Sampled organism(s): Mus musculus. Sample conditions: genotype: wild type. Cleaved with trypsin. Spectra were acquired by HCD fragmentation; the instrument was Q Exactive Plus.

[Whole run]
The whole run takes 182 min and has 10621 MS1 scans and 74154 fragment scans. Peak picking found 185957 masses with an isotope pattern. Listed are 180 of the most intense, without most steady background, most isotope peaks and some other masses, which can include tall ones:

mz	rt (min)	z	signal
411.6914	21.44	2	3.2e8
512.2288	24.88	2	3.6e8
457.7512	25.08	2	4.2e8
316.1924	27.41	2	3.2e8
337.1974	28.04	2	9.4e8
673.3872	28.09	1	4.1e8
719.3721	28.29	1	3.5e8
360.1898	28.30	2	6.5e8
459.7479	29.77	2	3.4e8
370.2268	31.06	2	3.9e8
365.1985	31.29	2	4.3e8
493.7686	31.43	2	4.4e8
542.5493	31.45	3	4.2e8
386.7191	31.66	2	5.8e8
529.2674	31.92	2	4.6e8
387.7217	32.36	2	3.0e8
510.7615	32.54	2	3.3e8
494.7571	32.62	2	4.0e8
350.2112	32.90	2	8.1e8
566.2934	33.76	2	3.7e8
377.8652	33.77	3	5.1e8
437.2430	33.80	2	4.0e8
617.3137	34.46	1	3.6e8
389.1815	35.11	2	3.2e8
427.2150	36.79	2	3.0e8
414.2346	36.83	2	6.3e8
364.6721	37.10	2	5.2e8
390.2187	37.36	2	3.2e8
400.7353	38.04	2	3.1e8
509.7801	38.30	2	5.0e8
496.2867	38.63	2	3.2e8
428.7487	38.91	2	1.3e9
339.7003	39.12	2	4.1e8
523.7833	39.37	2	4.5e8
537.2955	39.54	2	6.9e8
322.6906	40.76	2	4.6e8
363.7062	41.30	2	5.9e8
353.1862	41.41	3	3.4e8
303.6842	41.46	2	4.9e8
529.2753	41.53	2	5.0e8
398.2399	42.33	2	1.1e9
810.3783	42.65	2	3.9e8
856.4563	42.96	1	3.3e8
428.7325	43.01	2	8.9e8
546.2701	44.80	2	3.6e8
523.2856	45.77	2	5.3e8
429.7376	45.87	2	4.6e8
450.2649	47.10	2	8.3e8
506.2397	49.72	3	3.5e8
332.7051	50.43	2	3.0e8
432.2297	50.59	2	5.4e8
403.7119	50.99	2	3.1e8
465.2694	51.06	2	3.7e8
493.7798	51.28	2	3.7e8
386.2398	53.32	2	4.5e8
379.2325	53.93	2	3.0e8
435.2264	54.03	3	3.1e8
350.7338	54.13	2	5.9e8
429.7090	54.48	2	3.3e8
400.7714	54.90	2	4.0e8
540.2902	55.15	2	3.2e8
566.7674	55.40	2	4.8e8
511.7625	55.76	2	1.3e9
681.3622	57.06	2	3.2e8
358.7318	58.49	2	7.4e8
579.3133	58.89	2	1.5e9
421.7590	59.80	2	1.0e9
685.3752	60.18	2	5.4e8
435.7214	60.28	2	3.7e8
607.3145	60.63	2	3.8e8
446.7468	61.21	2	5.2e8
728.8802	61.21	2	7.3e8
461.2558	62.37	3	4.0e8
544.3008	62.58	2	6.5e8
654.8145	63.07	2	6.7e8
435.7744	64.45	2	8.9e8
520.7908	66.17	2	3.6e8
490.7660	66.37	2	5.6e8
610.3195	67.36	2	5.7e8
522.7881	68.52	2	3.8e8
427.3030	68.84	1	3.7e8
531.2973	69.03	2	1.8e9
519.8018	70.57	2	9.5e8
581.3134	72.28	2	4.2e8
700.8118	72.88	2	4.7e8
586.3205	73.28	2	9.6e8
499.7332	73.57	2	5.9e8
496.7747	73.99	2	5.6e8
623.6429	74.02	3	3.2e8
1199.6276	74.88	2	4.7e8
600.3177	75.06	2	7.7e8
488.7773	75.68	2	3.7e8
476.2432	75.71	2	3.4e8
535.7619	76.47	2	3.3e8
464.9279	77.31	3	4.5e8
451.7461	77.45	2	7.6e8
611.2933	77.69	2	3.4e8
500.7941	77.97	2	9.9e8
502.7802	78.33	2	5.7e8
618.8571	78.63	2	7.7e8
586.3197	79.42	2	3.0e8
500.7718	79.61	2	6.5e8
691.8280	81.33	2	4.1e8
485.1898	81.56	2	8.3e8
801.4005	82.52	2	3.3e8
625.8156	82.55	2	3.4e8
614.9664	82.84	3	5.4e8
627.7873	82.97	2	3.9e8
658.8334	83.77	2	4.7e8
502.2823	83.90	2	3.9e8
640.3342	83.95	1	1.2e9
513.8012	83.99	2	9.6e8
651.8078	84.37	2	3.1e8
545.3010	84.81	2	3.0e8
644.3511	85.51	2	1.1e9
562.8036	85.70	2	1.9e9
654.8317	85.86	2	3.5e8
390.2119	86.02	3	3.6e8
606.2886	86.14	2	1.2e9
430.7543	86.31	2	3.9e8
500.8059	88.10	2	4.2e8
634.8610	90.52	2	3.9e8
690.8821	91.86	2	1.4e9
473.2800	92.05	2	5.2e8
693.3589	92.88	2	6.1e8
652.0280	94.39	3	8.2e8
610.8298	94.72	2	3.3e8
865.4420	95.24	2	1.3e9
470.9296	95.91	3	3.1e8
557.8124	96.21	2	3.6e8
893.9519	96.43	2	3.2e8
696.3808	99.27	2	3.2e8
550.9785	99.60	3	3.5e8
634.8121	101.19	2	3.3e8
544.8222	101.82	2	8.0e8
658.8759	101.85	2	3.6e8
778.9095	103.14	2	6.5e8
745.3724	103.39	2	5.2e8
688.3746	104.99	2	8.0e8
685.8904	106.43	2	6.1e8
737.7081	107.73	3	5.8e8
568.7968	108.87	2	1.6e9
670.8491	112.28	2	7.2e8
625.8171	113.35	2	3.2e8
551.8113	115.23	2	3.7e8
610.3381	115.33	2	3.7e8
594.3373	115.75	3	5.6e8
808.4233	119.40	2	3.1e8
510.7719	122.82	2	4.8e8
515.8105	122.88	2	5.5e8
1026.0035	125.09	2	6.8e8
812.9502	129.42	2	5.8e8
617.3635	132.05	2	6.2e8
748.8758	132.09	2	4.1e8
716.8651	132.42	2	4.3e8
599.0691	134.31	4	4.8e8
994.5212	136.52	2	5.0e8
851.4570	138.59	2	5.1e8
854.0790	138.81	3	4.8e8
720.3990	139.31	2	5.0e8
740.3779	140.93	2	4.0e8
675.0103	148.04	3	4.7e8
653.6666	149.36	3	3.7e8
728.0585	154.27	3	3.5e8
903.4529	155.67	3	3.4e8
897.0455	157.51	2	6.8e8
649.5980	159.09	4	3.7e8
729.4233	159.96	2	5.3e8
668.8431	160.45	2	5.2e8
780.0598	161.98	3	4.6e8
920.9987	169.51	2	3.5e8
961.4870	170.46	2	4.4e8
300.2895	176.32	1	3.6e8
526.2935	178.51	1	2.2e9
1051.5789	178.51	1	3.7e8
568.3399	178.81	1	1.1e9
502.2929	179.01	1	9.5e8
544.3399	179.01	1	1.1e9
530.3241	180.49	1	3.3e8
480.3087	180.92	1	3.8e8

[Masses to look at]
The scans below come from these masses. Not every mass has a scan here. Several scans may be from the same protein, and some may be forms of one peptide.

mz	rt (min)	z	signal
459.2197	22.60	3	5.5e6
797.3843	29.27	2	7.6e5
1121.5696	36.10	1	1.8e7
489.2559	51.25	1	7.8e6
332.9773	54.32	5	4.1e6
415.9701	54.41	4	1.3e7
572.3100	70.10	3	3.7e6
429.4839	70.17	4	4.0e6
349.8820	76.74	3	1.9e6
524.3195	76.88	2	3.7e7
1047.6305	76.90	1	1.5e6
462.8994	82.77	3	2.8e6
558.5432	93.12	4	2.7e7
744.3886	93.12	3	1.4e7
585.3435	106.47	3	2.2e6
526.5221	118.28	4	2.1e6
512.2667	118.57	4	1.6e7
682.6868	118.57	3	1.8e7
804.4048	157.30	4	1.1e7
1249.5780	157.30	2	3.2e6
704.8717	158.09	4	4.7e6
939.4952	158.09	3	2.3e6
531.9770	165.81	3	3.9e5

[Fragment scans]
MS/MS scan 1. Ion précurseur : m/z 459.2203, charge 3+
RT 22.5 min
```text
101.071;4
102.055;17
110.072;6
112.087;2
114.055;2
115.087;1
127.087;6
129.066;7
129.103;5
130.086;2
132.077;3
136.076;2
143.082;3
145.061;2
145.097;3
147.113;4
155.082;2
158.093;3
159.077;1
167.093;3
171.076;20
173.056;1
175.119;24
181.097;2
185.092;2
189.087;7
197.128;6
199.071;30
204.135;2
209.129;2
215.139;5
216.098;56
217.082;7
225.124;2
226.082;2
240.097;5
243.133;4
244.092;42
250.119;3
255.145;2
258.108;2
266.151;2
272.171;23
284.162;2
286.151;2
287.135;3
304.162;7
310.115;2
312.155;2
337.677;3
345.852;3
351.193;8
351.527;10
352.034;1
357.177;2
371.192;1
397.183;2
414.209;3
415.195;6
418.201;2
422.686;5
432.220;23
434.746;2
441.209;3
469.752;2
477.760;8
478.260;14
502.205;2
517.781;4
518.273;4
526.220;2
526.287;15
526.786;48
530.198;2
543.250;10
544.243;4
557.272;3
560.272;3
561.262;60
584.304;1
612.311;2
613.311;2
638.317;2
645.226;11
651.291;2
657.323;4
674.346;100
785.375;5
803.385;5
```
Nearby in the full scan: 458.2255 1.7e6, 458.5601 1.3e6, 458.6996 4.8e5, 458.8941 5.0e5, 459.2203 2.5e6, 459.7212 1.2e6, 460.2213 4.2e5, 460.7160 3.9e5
Peak identities: -
Plausible peptides: unidentified

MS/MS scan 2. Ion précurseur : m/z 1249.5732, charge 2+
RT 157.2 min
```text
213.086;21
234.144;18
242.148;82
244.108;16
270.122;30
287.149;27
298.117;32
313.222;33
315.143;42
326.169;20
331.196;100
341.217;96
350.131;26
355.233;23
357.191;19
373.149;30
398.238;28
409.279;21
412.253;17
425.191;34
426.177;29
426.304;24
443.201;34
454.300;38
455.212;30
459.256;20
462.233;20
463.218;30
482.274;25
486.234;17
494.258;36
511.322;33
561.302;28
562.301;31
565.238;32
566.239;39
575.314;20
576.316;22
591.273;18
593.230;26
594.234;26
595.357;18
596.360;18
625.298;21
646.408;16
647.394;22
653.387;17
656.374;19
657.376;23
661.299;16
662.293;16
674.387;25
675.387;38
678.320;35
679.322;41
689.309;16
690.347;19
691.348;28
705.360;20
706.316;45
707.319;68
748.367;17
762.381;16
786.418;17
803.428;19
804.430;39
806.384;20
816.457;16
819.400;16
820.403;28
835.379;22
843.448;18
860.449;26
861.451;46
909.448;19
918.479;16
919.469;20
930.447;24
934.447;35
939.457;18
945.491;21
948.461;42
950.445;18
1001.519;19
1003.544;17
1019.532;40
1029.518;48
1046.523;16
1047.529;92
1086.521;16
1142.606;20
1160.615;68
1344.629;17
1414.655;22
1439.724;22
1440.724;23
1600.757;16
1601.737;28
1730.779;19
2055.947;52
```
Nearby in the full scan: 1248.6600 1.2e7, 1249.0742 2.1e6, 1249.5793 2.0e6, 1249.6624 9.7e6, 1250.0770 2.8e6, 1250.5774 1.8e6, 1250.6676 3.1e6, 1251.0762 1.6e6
Peak identities: 234.144 is y2; 331.196 is y3; 494.258 is y4; 625.298 is y5; 939.457 is y9; 1086.521 is y10; 1601.737 is y14; 1730.779 is y15; 2055.947 is y18; 315.143 is b2; 443.201 is b3; 298.117 is b2-17; 425.191 is b3-18; 426.177 is b3-17; 287.149 is a2
Plausible peptides:
1. QWQPDIEWAEQ(+0.98)FSGAVMYPSK (85%)
Protein: NADH dehydrogenase [ubiquinone] iron-sulfur protein 2, mitochondrial (Ndufs2, Q91WD5)

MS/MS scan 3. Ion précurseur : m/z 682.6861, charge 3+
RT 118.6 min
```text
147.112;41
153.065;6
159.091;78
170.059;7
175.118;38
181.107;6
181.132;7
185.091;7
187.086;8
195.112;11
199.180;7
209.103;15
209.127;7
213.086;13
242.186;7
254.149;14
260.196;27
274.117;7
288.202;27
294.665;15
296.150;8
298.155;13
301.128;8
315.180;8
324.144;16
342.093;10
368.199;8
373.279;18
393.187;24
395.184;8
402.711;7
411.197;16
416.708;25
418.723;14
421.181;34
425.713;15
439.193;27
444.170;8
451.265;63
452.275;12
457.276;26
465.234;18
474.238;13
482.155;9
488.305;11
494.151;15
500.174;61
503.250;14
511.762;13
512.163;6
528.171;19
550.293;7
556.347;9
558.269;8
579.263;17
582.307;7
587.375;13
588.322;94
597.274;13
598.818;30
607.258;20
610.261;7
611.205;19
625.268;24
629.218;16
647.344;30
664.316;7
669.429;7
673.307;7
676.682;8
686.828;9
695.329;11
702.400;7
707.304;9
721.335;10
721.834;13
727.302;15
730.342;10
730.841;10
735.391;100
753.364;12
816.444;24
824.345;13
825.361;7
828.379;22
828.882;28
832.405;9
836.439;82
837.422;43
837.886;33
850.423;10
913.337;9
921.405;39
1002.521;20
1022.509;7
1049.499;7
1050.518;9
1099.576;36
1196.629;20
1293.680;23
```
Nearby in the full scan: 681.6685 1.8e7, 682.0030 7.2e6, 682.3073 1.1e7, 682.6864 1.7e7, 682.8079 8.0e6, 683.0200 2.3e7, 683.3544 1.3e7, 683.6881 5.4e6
Peak identities: 147.112 is y1; 260.196 is y2; 373.279 is y3; 488.305 is y4; 587.375 is y5; 702.400 is y6; 816.444 is y7; 1002.521 is y8; 1099.576 is y9; 550.293 is y9(2+); 1196.629 is y10; 598.818 is y10(2+); 1293.680 is y11; 647.344 is y11(2+); 582.307 is y14(3+); 439.193 is b4; 625.268 is b5; 753.364 is b6; 850.423 is b7; 425.713 is b7(2+); 474.238 is b8(2+); 730.342 is b12(2+); 242.186 is y2-18; 213.086 is b2-18; 421.181 is b4-18; 607.258 is b5-18; 832.405 is b7-18; 416.708 is b7-18(2+); 465.234 is b8-18(2+); 664.316 is b11-17(2+); 721.335 is b12-18(2+); 721.834 is b12-17(2+); 828.379 is b14-18(2+); 828.882 is b14-17(2+); 411.197 is a4; 597.274 is a5; 676.682 is parent-18(3+); 395.184 is int AHW; 444.170 is int NDVD; 610.261 is int PPWND; 727.302 is int PWNDVD; 159.091 is imm W; 730.841 is b12(2+) isotope
Plausible peptides:
1. ETAHWKPPPWNDVDILK (99%)
Protein: NADH dehydrogenase [ubiquinone] iron-sulfur protein 2, mitochondrial (Ndufs2, Q91WD5)

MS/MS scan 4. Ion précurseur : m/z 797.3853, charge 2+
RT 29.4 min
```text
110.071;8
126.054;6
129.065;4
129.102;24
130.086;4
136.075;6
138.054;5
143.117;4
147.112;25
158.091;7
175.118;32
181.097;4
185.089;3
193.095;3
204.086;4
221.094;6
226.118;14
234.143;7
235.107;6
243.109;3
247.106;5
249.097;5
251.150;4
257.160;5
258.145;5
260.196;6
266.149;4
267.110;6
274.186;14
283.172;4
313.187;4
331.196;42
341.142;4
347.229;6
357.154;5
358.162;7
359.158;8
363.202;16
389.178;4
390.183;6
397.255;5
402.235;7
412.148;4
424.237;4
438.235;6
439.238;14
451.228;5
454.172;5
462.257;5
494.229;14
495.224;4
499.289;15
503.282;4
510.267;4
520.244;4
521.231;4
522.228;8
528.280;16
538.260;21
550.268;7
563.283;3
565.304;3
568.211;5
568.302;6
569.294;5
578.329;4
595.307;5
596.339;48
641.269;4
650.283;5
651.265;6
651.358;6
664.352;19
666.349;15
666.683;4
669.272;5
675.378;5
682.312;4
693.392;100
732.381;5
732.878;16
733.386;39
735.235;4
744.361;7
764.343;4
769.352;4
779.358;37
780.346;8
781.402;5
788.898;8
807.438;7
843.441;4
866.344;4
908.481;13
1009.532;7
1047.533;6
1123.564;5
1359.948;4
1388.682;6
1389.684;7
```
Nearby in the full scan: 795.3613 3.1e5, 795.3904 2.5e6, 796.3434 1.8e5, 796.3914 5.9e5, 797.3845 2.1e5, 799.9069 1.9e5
Peak identities: 147.112 is y1; 234.143 is y2; 331.196 is y3; 402.235 is y4; 499.289 is y5; 596.339 is y6; 693.392 is y7; 807.438 is y8; 908.481 is y9; 1009.532 is y10; 1123.564 is y11; 129.065 is b2; 243.109 is b3; 357.154 is b4; 129.102 is y1-18; 130.086 is y1-17; 313.187 is y3-18; 578.329 is y6-18; 675.378 is y7-18; 454.172 is b5-17; 568.211 is b6-17; 266.149 is int PPA; 363.202 is int PPPA
Plausible peptides:
1. GANNNNTTNPPPAPSK (99%)
Protein: Glycine receptor subunit alpha-1 (Glra1, Q64018)

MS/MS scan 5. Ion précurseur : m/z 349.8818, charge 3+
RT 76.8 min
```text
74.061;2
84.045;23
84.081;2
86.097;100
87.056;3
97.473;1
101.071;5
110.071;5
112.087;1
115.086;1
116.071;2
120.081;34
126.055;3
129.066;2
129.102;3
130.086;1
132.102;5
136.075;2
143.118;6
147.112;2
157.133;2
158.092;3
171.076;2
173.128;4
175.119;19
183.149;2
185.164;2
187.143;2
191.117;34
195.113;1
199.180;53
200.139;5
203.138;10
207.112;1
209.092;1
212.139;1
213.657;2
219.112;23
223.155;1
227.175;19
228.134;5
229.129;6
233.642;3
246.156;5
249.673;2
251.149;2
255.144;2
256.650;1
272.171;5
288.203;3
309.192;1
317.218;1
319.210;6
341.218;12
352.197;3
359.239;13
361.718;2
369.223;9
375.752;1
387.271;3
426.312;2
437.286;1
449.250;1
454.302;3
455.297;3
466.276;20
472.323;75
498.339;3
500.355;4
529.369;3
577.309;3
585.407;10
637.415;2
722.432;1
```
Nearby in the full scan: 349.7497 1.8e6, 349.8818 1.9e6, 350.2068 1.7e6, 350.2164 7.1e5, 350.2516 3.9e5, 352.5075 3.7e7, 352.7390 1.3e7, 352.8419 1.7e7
Peak identities: 175.119 is y1; 272.171 is y2; 369.223 is y3; 466.276 is y4; 233.642 is y4(2+); 227.175 is b2; 341.218 is b3; 454.302 is b4; 158.092 is y1-17; 255.144 is y2-17; 352.197 is y3-17; 449.250 is y4-17; 577.309 is y5-17; 199.180 is a2; 195.113 is int PP; 200.139 is int LN-28; 228.134 is int LN; 84.045 is imm Q-17; 86.097 is imm L/I; 87.056 is imm N; 101.071 is imm Q; 112.087 is imm R-17
Plausible peptides:
1. LLNIQPPPR (99%)
Protein: NADH dehydrogenase [ubiquinone] iron-sulfur protein 2, mitochondrial (Ndufs2, Q91WD5)

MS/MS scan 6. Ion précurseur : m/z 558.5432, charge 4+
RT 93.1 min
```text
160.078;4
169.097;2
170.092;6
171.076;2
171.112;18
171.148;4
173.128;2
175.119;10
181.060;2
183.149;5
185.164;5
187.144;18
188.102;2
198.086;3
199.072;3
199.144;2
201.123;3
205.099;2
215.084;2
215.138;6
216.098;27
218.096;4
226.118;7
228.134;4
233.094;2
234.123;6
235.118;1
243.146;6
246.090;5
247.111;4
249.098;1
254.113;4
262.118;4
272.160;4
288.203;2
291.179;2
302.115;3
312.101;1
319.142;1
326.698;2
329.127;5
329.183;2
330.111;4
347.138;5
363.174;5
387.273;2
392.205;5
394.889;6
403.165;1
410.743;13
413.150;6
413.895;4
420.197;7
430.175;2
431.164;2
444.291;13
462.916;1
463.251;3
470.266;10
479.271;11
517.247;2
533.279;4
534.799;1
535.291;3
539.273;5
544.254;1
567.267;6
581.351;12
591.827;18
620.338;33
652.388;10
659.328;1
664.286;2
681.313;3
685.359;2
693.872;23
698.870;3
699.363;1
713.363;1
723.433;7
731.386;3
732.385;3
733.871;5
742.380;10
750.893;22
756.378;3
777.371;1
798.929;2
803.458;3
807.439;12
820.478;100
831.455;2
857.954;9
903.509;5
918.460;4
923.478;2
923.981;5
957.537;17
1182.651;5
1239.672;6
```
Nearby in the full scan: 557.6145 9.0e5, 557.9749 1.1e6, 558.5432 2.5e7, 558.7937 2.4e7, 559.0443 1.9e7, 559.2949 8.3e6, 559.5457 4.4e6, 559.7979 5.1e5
Peak identities: 175.119 is y1; 288.203 is y2; 387.273 is y3; 444.291 is y4; 581.351 is y5; 291.179 is y5(2+); 652.388 is y6; 326.698 is y6(2+); 820.478 is y8; 410.743 is y8(2+); 957.537 is y9; 479.271 is y9(2+); 1182.651 is y11; 591.827 is y11(2+); 394.889 is y11(3+); 1239.672 is y12; 620.338 is y12(2+); 413.895 is y12(3+); 693.872 is y13(2+); 462.916 is y13(3+); 750.893 is y14(2+); 807.439 is y15(2+); 857.954 is y16(2+); 923.478 is y17(2+); 171.112 is b2; 272.160 is b3; 517.247 is b5; 803.458 is y8-17; 685.359 is y13-17(2+); 742.380 is y14-17(2+); 798.929 is y15-17(2+); 713.363 is b7-18; 169.097 is int PA; 173.128 is int VT-28; 187.144 is int TL-28; 188.102 is int TN-28; 198.086 is int TN-18; 201.123 is int VT; 205.099 is int MT-28; 215.084 is int MT-18; 215.138 is int TL; 216.098 is int TN; 218.096 is int NM-28; 226.118 is int PQ; 228.134 is int LN; 233.094 is int MT; 234.123 is int NF-28; 235.118 is int HP; 246.090 is int NM; 262.118 is int NF; 319.142 is int NFG; 329.127 is int TNM-18; 329.183 is int TLN; 347.138 is int TNM; 363.174 is int PQH; 420.197 is int GPQH; 533.279 is int PAAHGV
Plausible peptides:
1. AVTNMTLNFGPQHPAAHGVLR (99%)
Protein: NADH dehydrogenase [ubiquinone] iron-sulfur protein 2, mitochondrial (Ndufs2, Q91WD5)

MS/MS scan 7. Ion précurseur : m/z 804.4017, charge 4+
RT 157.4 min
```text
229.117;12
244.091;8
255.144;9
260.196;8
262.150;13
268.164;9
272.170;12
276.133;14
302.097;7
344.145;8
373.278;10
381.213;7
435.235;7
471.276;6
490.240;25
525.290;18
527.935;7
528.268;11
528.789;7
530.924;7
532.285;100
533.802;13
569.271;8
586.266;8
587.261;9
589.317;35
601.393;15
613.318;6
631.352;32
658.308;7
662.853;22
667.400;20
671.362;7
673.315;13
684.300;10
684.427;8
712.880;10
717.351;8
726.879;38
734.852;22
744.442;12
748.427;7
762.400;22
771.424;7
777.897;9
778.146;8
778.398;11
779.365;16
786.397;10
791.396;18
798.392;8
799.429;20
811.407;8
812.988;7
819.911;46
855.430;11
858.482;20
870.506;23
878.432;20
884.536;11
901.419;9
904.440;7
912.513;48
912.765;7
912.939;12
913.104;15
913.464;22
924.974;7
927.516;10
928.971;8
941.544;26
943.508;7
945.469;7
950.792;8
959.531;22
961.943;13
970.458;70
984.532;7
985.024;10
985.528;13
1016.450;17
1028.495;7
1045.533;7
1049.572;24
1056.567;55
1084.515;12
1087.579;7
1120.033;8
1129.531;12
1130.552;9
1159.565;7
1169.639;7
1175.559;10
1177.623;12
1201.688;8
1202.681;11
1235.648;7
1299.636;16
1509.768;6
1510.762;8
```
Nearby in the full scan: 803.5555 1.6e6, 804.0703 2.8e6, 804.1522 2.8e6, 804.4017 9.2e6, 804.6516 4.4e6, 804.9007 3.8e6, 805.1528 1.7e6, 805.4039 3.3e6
Peak identities: 381.213 is y3; 673.315 is y5; 786.397 is y6; 901.419 is y7; 1016.450 is y8; 1129.531 is y9; 1299.636 is y11; 1509.768 is y13; 569.271 is b15(3+); 945.469 is b25(3+); 924.974 is y16-17(2+); 1510.762 is y13 isotope
Plausible peptides:
1. (+43.01)-M(+15.99)HAAYIRPGGVHQDLPLGLLDDIYEFSK (30%)
Protein: NADH dehydrogenase [ubiquinone] iron-sulfur protein 2, mitochondrial (Ndufs2, Q91WD5), if the peptide is right

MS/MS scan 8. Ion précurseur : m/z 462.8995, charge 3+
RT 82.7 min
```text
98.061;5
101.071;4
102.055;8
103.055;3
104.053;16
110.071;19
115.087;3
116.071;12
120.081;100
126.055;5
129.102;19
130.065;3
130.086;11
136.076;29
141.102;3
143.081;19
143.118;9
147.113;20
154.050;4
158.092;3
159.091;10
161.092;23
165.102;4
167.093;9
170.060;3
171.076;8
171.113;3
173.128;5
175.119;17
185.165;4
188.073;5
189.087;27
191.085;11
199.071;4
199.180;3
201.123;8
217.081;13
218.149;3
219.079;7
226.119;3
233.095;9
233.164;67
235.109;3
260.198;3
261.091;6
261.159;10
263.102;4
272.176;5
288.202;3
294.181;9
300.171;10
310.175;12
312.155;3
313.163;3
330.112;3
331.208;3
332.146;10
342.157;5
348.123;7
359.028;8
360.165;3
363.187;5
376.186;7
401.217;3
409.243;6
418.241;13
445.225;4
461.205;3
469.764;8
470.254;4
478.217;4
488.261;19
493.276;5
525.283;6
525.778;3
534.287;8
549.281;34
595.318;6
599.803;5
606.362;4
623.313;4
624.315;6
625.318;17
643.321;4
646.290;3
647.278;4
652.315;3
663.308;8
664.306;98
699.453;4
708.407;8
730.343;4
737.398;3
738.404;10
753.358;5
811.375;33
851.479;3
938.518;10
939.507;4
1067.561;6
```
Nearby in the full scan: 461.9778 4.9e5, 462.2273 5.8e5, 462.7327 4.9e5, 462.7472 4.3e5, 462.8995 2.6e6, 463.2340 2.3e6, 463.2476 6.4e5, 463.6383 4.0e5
Peak identities: 147.113 is y1; 294.181 is y2; 488.261 is y3; 625.318 is y4; 313.163 is y4(2+); 738.404 is y5; 851.479 is y6; 938.518 is y7; 469.764 is y7(2+); 1067.561 is y8; 534.287 is y8(2+); 599.803 is y9(2+); 643.321 is y10(2+); 189.087 is b2; 129.102 is y1-18; 130.086 is y1-17; 525.283 is y8-18(2+); 171.076 is b2-18; 161.092 is a2; 330.112 is int SME-18; 348.123 is int SME; 461.205 is int MESL; 102.055 is imm E; 104.053 is imm M; 110.071 is imm H; 120.081 is imm F
Plausible peptides:
1. TSMESLIHH(+57.02)FK (90%)
Protein: NADH dehydrogenase [ubiquinone] iron-sulfur protein 2, mitochondrial (Ndufs2, Q91WD5)

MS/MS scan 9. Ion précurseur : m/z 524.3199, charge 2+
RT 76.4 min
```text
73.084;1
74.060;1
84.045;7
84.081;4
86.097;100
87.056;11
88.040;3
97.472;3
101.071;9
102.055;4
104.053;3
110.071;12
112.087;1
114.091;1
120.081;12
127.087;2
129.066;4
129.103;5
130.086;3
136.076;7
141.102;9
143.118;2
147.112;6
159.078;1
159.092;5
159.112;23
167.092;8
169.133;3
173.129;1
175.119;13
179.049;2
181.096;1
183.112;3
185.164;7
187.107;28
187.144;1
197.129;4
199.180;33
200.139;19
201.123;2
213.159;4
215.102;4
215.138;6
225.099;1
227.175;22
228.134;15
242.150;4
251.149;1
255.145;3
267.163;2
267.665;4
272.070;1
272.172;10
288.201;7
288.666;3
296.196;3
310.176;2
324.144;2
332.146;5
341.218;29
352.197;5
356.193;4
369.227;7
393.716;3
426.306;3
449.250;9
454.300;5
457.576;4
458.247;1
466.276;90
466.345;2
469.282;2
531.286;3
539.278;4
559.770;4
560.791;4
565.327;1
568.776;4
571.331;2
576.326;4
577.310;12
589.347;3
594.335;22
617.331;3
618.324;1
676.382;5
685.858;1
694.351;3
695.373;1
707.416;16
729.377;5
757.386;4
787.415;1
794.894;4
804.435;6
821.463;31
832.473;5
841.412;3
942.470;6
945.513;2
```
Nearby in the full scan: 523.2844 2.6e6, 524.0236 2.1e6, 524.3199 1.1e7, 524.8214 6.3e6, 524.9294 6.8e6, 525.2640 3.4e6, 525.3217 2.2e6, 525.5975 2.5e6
Same neutral mass as scan 5, at another charge and at about the same time. The peaks in common include scan 5's b2, b3, b4, y1, y2, y3 and y4.
Peak identities: 175.119 is y1; 272.172 is y2; 369.227 is y3; 466.276 is y4; 594.335 is y5; 707.416 is y6; 821.463 is y7; 227.175 is b2; 341.218 is b3; 454.300 is b4; 255.145 is y2-17; 352.197 is y3-17; 449.250 is y4-17; 577.310 is y5-17; 804.435 is y7-17; 199.180 is a2; 426.306 is a4; 200.139 is int LN-28; 228.134 is int LN; 242.150 is int IQ; 356.193 is int NIQ; 84.045 is imm Q-17; 86.097 is imm L/I; 87.056 is imm N; 101.071 is imm Q; 112.087 is imm R-17
Plausible peptides:
1. LLNIQPPPR (99%)
Protein: NADH dehydrogenase [ubiquinone] iron-sulfur protein 2, mitochondrial (Ndufs2, Q91WD5)

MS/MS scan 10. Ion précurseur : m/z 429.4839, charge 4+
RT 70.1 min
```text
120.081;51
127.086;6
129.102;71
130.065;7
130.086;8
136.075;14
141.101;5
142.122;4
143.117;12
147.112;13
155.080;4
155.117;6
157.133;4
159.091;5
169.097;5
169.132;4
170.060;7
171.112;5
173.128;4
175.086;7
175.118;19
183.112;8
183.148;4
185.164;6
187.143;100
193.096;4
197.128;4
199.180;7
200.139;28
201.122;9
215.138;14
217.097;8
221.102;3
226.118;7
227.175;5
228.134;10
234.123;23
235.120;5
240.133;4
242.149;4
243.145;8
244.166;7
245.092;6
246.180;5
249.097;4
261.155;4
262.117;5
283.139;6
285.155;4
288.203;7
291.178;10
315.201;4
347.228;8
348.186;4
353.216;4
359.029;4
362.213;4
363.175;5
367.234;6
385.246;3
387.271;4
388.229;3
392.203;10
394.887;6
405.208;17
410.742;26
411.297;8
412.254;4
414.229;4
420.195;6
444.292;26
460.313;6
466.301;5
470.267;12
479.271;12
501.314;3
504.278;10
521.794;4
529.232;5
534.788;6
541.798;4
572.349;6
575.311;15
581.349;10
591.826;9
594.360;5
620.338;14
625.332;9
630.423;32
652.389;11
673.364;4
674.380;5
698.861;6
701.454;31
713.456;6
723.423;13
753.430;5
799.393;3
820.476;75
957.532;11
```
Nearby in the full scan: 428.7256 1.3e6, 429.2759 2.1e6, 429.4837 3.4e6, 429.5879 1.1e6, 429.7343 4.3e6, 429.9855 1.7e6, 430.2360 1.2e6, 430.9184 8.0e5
Against scan 6, the neutral mass is about 516.24 Da lighter. Recurring here: that scan's y6, y8, y8(2+), y9, y9(2+), y11(2+), y11(3+) and y12(2+). Moved by the same mass: that scan's y12 to 723.423 (y7 here).
Peak identities: 175.118 is y1; 288.203 is y2; 387.271 is y3; 444.292 is y4; 581.349 is y5; 291.178 is y5(2+); 652.389 is y6; 723.423 is y7; 362.213 is y7(2+); 820.476 is y8; 410.742 is y8(2+); 957.532 is y9; 479.271 is y9(2+); 591.826 is y11(2+); 394.887 is y11(3+); 620.338 is y12(2+); 215.138 is b2; 534.788 is y10-17(2+); 197.128 is b2-18; 187.143 is a2; 127.086 is int GP-28; 141.101 is int PA-28; 155.080 is int GP; 169.097 is int PA; 200.139 is int LN-28; 226.118 is int PQ; 228.134 is int LN; 234.123 is int NF-28; 235.120 is int HP; 240.133 is int PAA; 262.117 is int NF; 283.139 is int GPQ; 363.175 is int PQH; 420.195 is int GPQH; 120.081 is imm F
Plausible peptides:
1. TLNFGPQHPAAHGVLR (99%)
Protein: NADH dehydrogenase [ubiquinone] iron-sulfur protein 2, mitochondrial (Ndufs2, Q91WD5)

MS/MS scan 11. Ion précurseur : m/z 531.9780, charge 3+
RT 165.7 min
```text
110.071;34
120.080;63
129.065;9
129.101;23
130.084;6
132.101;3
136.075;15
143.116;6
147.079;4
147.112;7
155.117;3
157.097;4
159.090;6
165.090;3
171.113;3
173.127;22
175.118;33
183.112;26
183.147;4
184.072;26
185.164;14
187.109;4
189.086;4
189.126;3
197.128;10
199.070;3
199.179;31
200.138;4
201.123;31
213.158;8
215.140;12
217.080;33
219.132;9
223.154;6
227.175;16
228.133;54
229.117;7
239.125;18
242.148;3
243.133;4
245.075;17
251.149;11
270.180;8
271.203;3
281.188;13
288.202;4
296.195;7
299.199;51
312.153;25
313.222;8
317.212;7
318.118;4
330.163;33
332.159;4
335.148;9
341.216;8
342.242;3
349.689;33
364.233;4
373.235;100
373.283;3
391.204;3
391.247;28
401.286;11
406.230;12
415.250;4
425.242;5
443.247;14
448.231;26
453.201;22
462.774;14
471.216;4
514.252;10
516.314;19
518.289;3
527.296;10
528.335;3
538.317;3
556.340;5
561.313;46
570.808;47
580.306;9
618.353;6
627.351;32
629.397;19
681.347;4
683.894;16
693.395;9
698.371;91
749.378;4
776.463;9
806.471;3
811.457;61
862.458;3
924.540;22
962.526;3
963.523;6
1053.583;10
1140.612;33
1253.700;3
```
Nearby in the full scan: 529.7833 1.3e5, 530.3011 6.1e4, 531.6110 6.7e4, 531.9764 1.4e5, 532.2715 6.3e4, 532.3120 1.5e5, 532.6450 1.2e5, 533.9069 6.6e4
Peak identities: 175.118 is y1; 335.148 is y2; 448.231 is y3; 561.313 is y4; 698.371 is y5; 349.689 is y5(2+); 811.457 is y6; 406.230 is y6(2+); 924.540 is y7; 462.774 is y7(2+); 1053.583 is y8; 527.296 is y8(2+); 1140.612 is y9; 570.808 is y9(2+); 1253.700 is y10; 627.351 is y10(2+); 683.894 is y11(2+); 129.065 is b2; 228.133 is b3; 341.216 is b4; 318.118 is y2-17; 681.347 is y5-17; 518.289 is y8-18(2+); 618.353 is y10-18(2+); 200.138 is a3; 313.222 is a4; 129.101 is int GV-28; 157.097 is int GV; 173.127 is int LS-28; 183.112 is int LS-18; 185.164 is int VL-28; 189.086 is int SE-28; 199.070 is int SE-18; 199.179 is int LL-28; 201.123 is int LS; 213.158 is int VL; 217.080 is int SE; 223.154 is int LH-28; 227.175 is int LL; 243.133 is int EI; 251.149 is int LH; 270.180 is int GVL; 312.153 is int LSE-18; 330.163 is int LSE; 364.233 is int ILH; 443.247 is int LLSE; 110.071 is imm H
Plausible peptides:
1. AGVLLSEILHLLC(+57.02)R (99%)
Protein: Eukaryotic translation initiation factor 4 gamma 3 (Eif4g3, Q80XI3)

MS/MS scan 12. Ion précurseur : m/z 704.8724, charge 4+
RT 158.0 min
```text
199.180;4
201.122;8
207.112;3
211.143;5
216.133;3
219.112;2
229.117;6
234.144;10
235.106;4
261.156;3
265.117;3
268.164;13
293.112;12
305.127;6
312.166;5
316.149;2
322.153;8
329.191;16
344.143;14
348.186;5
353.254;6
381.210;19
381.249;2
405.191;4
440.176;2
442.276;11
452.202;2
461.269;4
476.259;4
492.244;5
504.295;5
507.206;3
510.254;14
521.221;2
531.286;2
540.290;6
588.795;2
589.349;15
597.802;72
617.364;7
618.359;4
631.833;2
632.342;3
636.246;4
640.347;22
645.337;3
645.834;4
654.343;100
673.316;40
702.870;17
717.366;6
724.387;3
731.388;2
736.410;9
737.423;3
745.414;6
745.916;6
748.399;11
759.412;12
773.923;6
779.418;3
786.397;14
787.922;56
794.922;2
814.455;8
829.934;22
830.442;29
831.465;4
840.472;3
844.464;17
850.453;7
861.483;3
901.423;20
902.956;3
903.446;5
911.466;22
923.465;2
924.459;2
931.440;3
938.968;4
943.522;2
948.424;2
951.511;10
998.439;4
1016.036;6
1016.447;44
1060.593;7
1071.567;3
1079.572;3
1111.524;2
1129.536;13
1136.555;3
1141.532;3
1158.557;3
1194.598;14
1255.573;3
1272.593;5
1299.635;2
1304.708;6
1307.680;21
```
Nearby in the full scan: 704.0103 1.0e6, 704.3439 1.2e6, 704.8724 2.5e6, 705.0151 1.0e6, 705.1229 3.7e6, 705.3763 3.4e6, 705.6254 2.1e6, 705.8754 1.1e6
Peak identities: 234.144 is y2; 381.210 is y3; 510.254 is y4; 673.316 is y5; 786.397 is y6; 901.423 is y7; 1016.447 is y8; 1129.536 is y9; 1299.635 is y11; 235.106 is b2; 348.186 is b3; 504.295 is b4; 814.455 is b8; 951.511 is b9; 476.259 is b9(2+); 1079.572 is b10; 540.290 is b10(2+); 1194.598 is b11; 597.802 is b11(2+); 1307.680 is b12; 654.343 is b12(2+); 702.870 is b13(2+); 759.412 is b14(2+); 787.922 is b15(2+); 844.464 is b16(2+); 1016.036 is b19(2+); 216.133 is y2-18; 492.244 is y4-18; 998.439 is y8-18; 1111.524 is y9-18; 640.347 is b6-18; 531.286 is b10-18(2+); 588.795 is b11-18(2+); 645.337 is b12-18(2+); 645.834 is b12-17(2+); 207.112 is a2; 201.122 is int DL-28; 211.143 is int LP; 229.117 is int DL; 265.117 is int YE-28; 268.164 is int PLG; 293.112 is int YE; 344.143 is int LDD; 381.249 is int LPLG; 507.206 is int DDIY; 521.221 is int DIYE
Plausible peptides:
1. AYIRPGGVHQDLPLGLLDDIYEFSK (99%)
Protein: NADH dehydrogenase [ubiquinone] iron-sulfur protein 2, mitochondrial (Ndufs2, Q91WD5)

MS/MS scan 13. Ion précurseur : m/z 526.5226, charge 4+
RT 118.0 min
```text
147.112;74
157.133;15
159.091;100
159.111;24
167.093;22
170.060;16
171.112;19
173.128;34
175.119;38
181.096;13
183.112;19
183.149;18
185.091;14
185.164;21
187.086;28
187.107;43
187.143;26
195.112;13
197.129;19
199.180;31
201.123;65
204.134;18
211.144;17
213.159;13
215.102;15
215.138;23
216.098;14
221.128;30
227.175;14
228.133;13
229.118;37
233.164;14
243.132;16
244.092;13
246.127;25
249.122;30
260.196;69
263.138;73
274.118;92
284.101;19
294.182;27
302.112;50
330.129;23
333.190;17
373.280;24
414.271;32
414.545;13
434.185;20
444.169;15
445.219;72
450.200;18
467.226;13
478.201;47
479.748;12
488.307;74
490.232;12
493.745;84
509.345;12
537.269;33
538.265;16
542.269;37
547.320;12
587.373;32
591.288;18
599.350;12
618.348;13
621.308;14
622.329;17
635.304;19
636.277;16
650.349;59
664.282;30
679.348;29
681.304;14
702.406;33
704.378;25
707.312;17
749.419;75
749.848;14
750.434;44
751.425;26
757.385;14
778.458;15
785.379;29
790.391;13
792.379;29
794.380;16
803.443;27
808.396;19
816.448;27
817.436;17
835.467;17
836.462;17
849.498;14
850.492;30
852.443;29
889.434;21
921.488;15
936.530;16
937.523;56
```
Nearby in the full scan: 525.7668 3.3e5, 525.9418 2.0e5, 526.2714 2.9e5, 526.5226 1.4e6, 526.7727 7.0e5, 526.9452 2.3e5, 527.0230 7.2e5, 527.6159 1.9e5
Peak identities: 147.112 is y1; 260.196 is y2; 373.280 is y3; 187.143 is y3(2+); 488.307 is y4; 587.373 is y5; 702.406 is y6; 816.448 is y7; 478.201 is b4-18; 664.282 is b5-18; 792.379 is b6-18; 889.434 is b7-18; 445.219 is b7-18(2+); 493.745 is b8-18(2+); 542.269 is b9-18(2+); 635.304 is b10-18(2+); 749.848 is b12-18(2+); 330.129 is int DVD; 444.169 is int NDVD; 707.312 is int PPPWND; 159.091 is imm W
Plausible peptides:
1. ETAH(+57.02)WKPPPWNDVDILK (20%)
2. (+57.02)-ETAHWKPPPWNDVDILK (15%)
The doubt is over which residue is modified.
Protein: NADH dehydrogenase [ubiquinone] iron-sulfur protein 2, mitochondrial (Ndufs2, Q91WD5), if the peptide is right

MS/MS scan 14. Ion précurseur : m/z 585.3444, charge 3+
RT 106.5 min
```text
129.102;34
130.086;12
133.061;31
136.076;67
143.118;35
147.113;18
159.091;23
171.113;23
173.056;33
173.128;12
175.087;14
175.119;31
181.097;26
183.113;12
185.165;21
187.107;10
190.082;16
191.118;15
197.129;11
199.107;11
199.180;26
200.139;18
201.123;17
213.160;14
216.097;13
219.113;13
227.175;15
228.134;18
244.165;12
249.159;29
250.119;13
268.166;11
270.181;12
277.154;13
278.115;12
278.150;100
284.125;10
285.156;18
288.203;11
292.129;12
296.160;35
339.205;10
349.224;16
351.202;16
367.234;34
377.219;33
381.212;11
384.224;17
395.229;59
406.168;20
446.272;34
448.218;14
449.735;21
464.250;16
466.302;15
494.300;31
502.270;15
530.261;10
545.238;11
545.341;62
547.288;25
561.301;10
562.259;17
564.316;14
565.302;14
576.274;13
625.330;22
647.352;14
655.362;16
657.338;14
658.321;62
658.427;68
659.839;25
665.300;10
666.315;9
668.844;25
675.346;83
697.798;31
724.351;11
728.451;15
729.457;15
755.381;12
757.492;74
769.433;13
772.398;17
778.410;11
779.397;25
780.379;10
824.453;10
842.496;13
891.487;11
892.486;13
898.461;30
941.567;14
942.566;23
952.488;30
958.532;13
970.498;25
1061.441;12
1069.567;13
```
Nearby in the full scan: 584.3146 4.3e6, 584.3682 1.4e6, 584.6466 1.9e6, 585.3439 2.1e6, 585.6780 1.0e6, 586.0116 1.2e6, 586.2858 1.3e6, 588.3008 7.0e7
Peak identities: 175.119 is y1; 288.203 is y2; 545.341 is y4; 658.427 is y5; 757.492 is y6; 381.212 is b6(2+); 200.139 is y3-17(2+); 136.076 is imm Y
Plausible peptides:
1. VYQEKIHVVLEKLR (90%)
Protein: E3 ubiquitin-protein ligase TRIM21 (Trim21, Q62191)

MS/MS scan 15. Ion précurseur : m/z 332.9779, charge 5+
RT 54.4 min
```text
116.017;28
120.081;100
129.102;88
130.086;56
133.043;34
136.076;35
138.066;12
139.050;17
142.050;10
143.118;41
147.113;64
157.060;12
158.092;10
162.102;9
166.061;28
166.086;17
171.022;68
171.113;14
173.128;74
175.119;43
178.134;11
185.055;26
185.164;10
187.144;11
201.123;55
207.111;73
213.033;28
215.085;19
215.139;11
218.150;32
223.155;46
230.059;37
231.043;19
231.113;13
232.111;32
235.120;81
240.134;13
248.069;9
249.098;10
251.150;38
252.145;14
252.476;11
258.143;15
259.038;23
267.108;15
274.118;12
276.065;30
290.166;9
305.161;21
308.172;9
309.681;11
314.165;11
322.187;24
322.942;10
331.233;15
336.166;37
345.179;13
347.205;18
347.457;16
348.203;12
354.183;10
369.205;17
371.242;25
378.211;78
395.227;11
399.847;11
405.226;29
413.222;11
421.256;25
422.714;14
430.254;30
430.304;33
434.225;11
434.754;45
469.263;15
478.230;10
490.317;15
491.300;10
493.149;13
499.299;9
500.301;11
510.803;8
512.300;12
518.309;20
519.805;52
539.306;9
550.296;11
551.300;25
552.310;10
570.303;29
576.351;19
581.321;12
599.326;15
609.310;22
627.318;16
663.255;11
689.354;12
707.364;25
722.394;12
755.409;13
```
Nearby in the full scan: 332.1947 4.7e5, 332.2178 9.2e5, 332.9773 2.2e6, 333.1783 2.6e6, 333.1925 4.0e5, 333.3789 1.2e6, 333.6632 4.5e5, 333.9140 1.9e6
Peak identities: 147.113 is y1; 434.225 is y4; 309.681 is y5(2+); 755.409 is y6; 378.211 is y6(2+); 252.476 is y6(3+); 434.754 is y7(2+); 491.300 is y8(2+); 519.805 is y9(2+); 576.351 is y10(2+); 430.254 is y11(3+); 276.065 is b2; 129.102 is y1-18; 130.086 is y1-17; 258.143 is y2-18; 369.205 is y6-18(2+); 510.803 is y9-18(2+); 133.043 is a1; 248.069 is a2; 308.172 is int HIG; 348.203 is int PHI; 405.226 is int PHIG; 421.256 is int HIGL; 518.309 is int PHIGL
Plausible peptides:
1. C(+57.02)DPHIGLLHR(+28.03)GTEK (90%)
Protein: NADH dehydrogenase [ubiquinone] iron-sulfur protein 2, mitochondrial (Ndufs2, Q91WD5)

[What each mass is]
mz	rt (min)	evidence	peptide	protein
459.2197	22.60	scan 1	no label	-
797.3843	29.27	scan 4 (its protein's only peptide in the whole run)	GANNNNTTNPPPAPSK	Glra1 (rests on one peptide)
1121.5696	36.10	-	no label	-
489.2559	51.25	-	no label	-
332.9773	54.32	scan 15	C(+57.02)DPHIGLLHR(+28.03)GTEK	Ndufs2
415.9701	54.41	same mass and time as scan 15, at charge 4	C(+57.02)DPHIGLLHR(+28.03)GTEK	Ndufs2
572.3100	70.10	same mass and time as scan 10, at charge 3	TLNFGPQHPAAHGVLR	Ndufs2
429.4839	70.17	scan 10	TLNFGPQHPAAHGVLR	Ndufs2
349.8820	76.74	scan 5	LLNIQPPPR	Ndufs2
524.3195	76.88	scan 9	LLNIQPPPR	Ndufs2
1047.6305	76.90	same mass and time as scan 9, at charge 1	LLNIQPPPR	Ndufs2
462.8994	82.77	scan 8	TSMESLIHH(+57.02)FK	Ndufs2
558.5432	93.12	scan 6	AVTNMTLNFGPQHPAAHGVLR	Ndufs2
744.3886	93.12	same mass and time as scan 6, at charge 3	AVTNMTLNFGPQHPAAHGVLR	Ndufs2
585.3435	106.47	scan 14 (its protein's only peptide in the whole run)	VYQEKIHVVLEKLR	Trim21 (rests on one peptide)
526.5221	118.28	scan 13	ETAH(+57.02)WKPPPWNDVDILK (only a guess)	Ndufs2, if the peptide is right
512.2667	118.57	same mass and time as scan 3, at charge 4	ETAHWKPPPWNDVDILK	Ndufs2
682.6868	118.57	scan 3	ETAHWKPPPWNDVDILK	Ndufs2
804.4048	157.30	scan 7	(+43.01)-M(+15.99)HAAYIRPGGVHQDLPLGLLDDIYEFSK (only a guess)	Ndufs2, if the peptide is right
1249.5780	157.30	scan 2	QWQPDIEWAEQ(+0.98)FSGAVMYPSK	Ndufs2
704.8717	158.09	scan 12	AYIRPGGVHQDLPLGLLDDIYEFSK	Ndufs2
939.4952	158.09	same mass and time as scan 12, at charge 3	AYIRPGGVHQDLPLGLLDDIYEFSK	Ndufs2
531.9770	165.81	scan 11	AGVLLSEILHLLC(+57.02)R	Eif4g3

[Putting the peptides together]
- Scans 2, 3, 5, 6, 8, 9, 10, 12 and 15: 8 peptides of NADH dehydrogenase [ubiquinone] iron-sulfur protein 2, mitochondrial (Ndufs2, Q91WD5). These scans cover residues 36-73, 76-96, 109-122, 158-166, 225-249 and 373-383 of its 463 residues. Scans 7 and 13 may belong here too.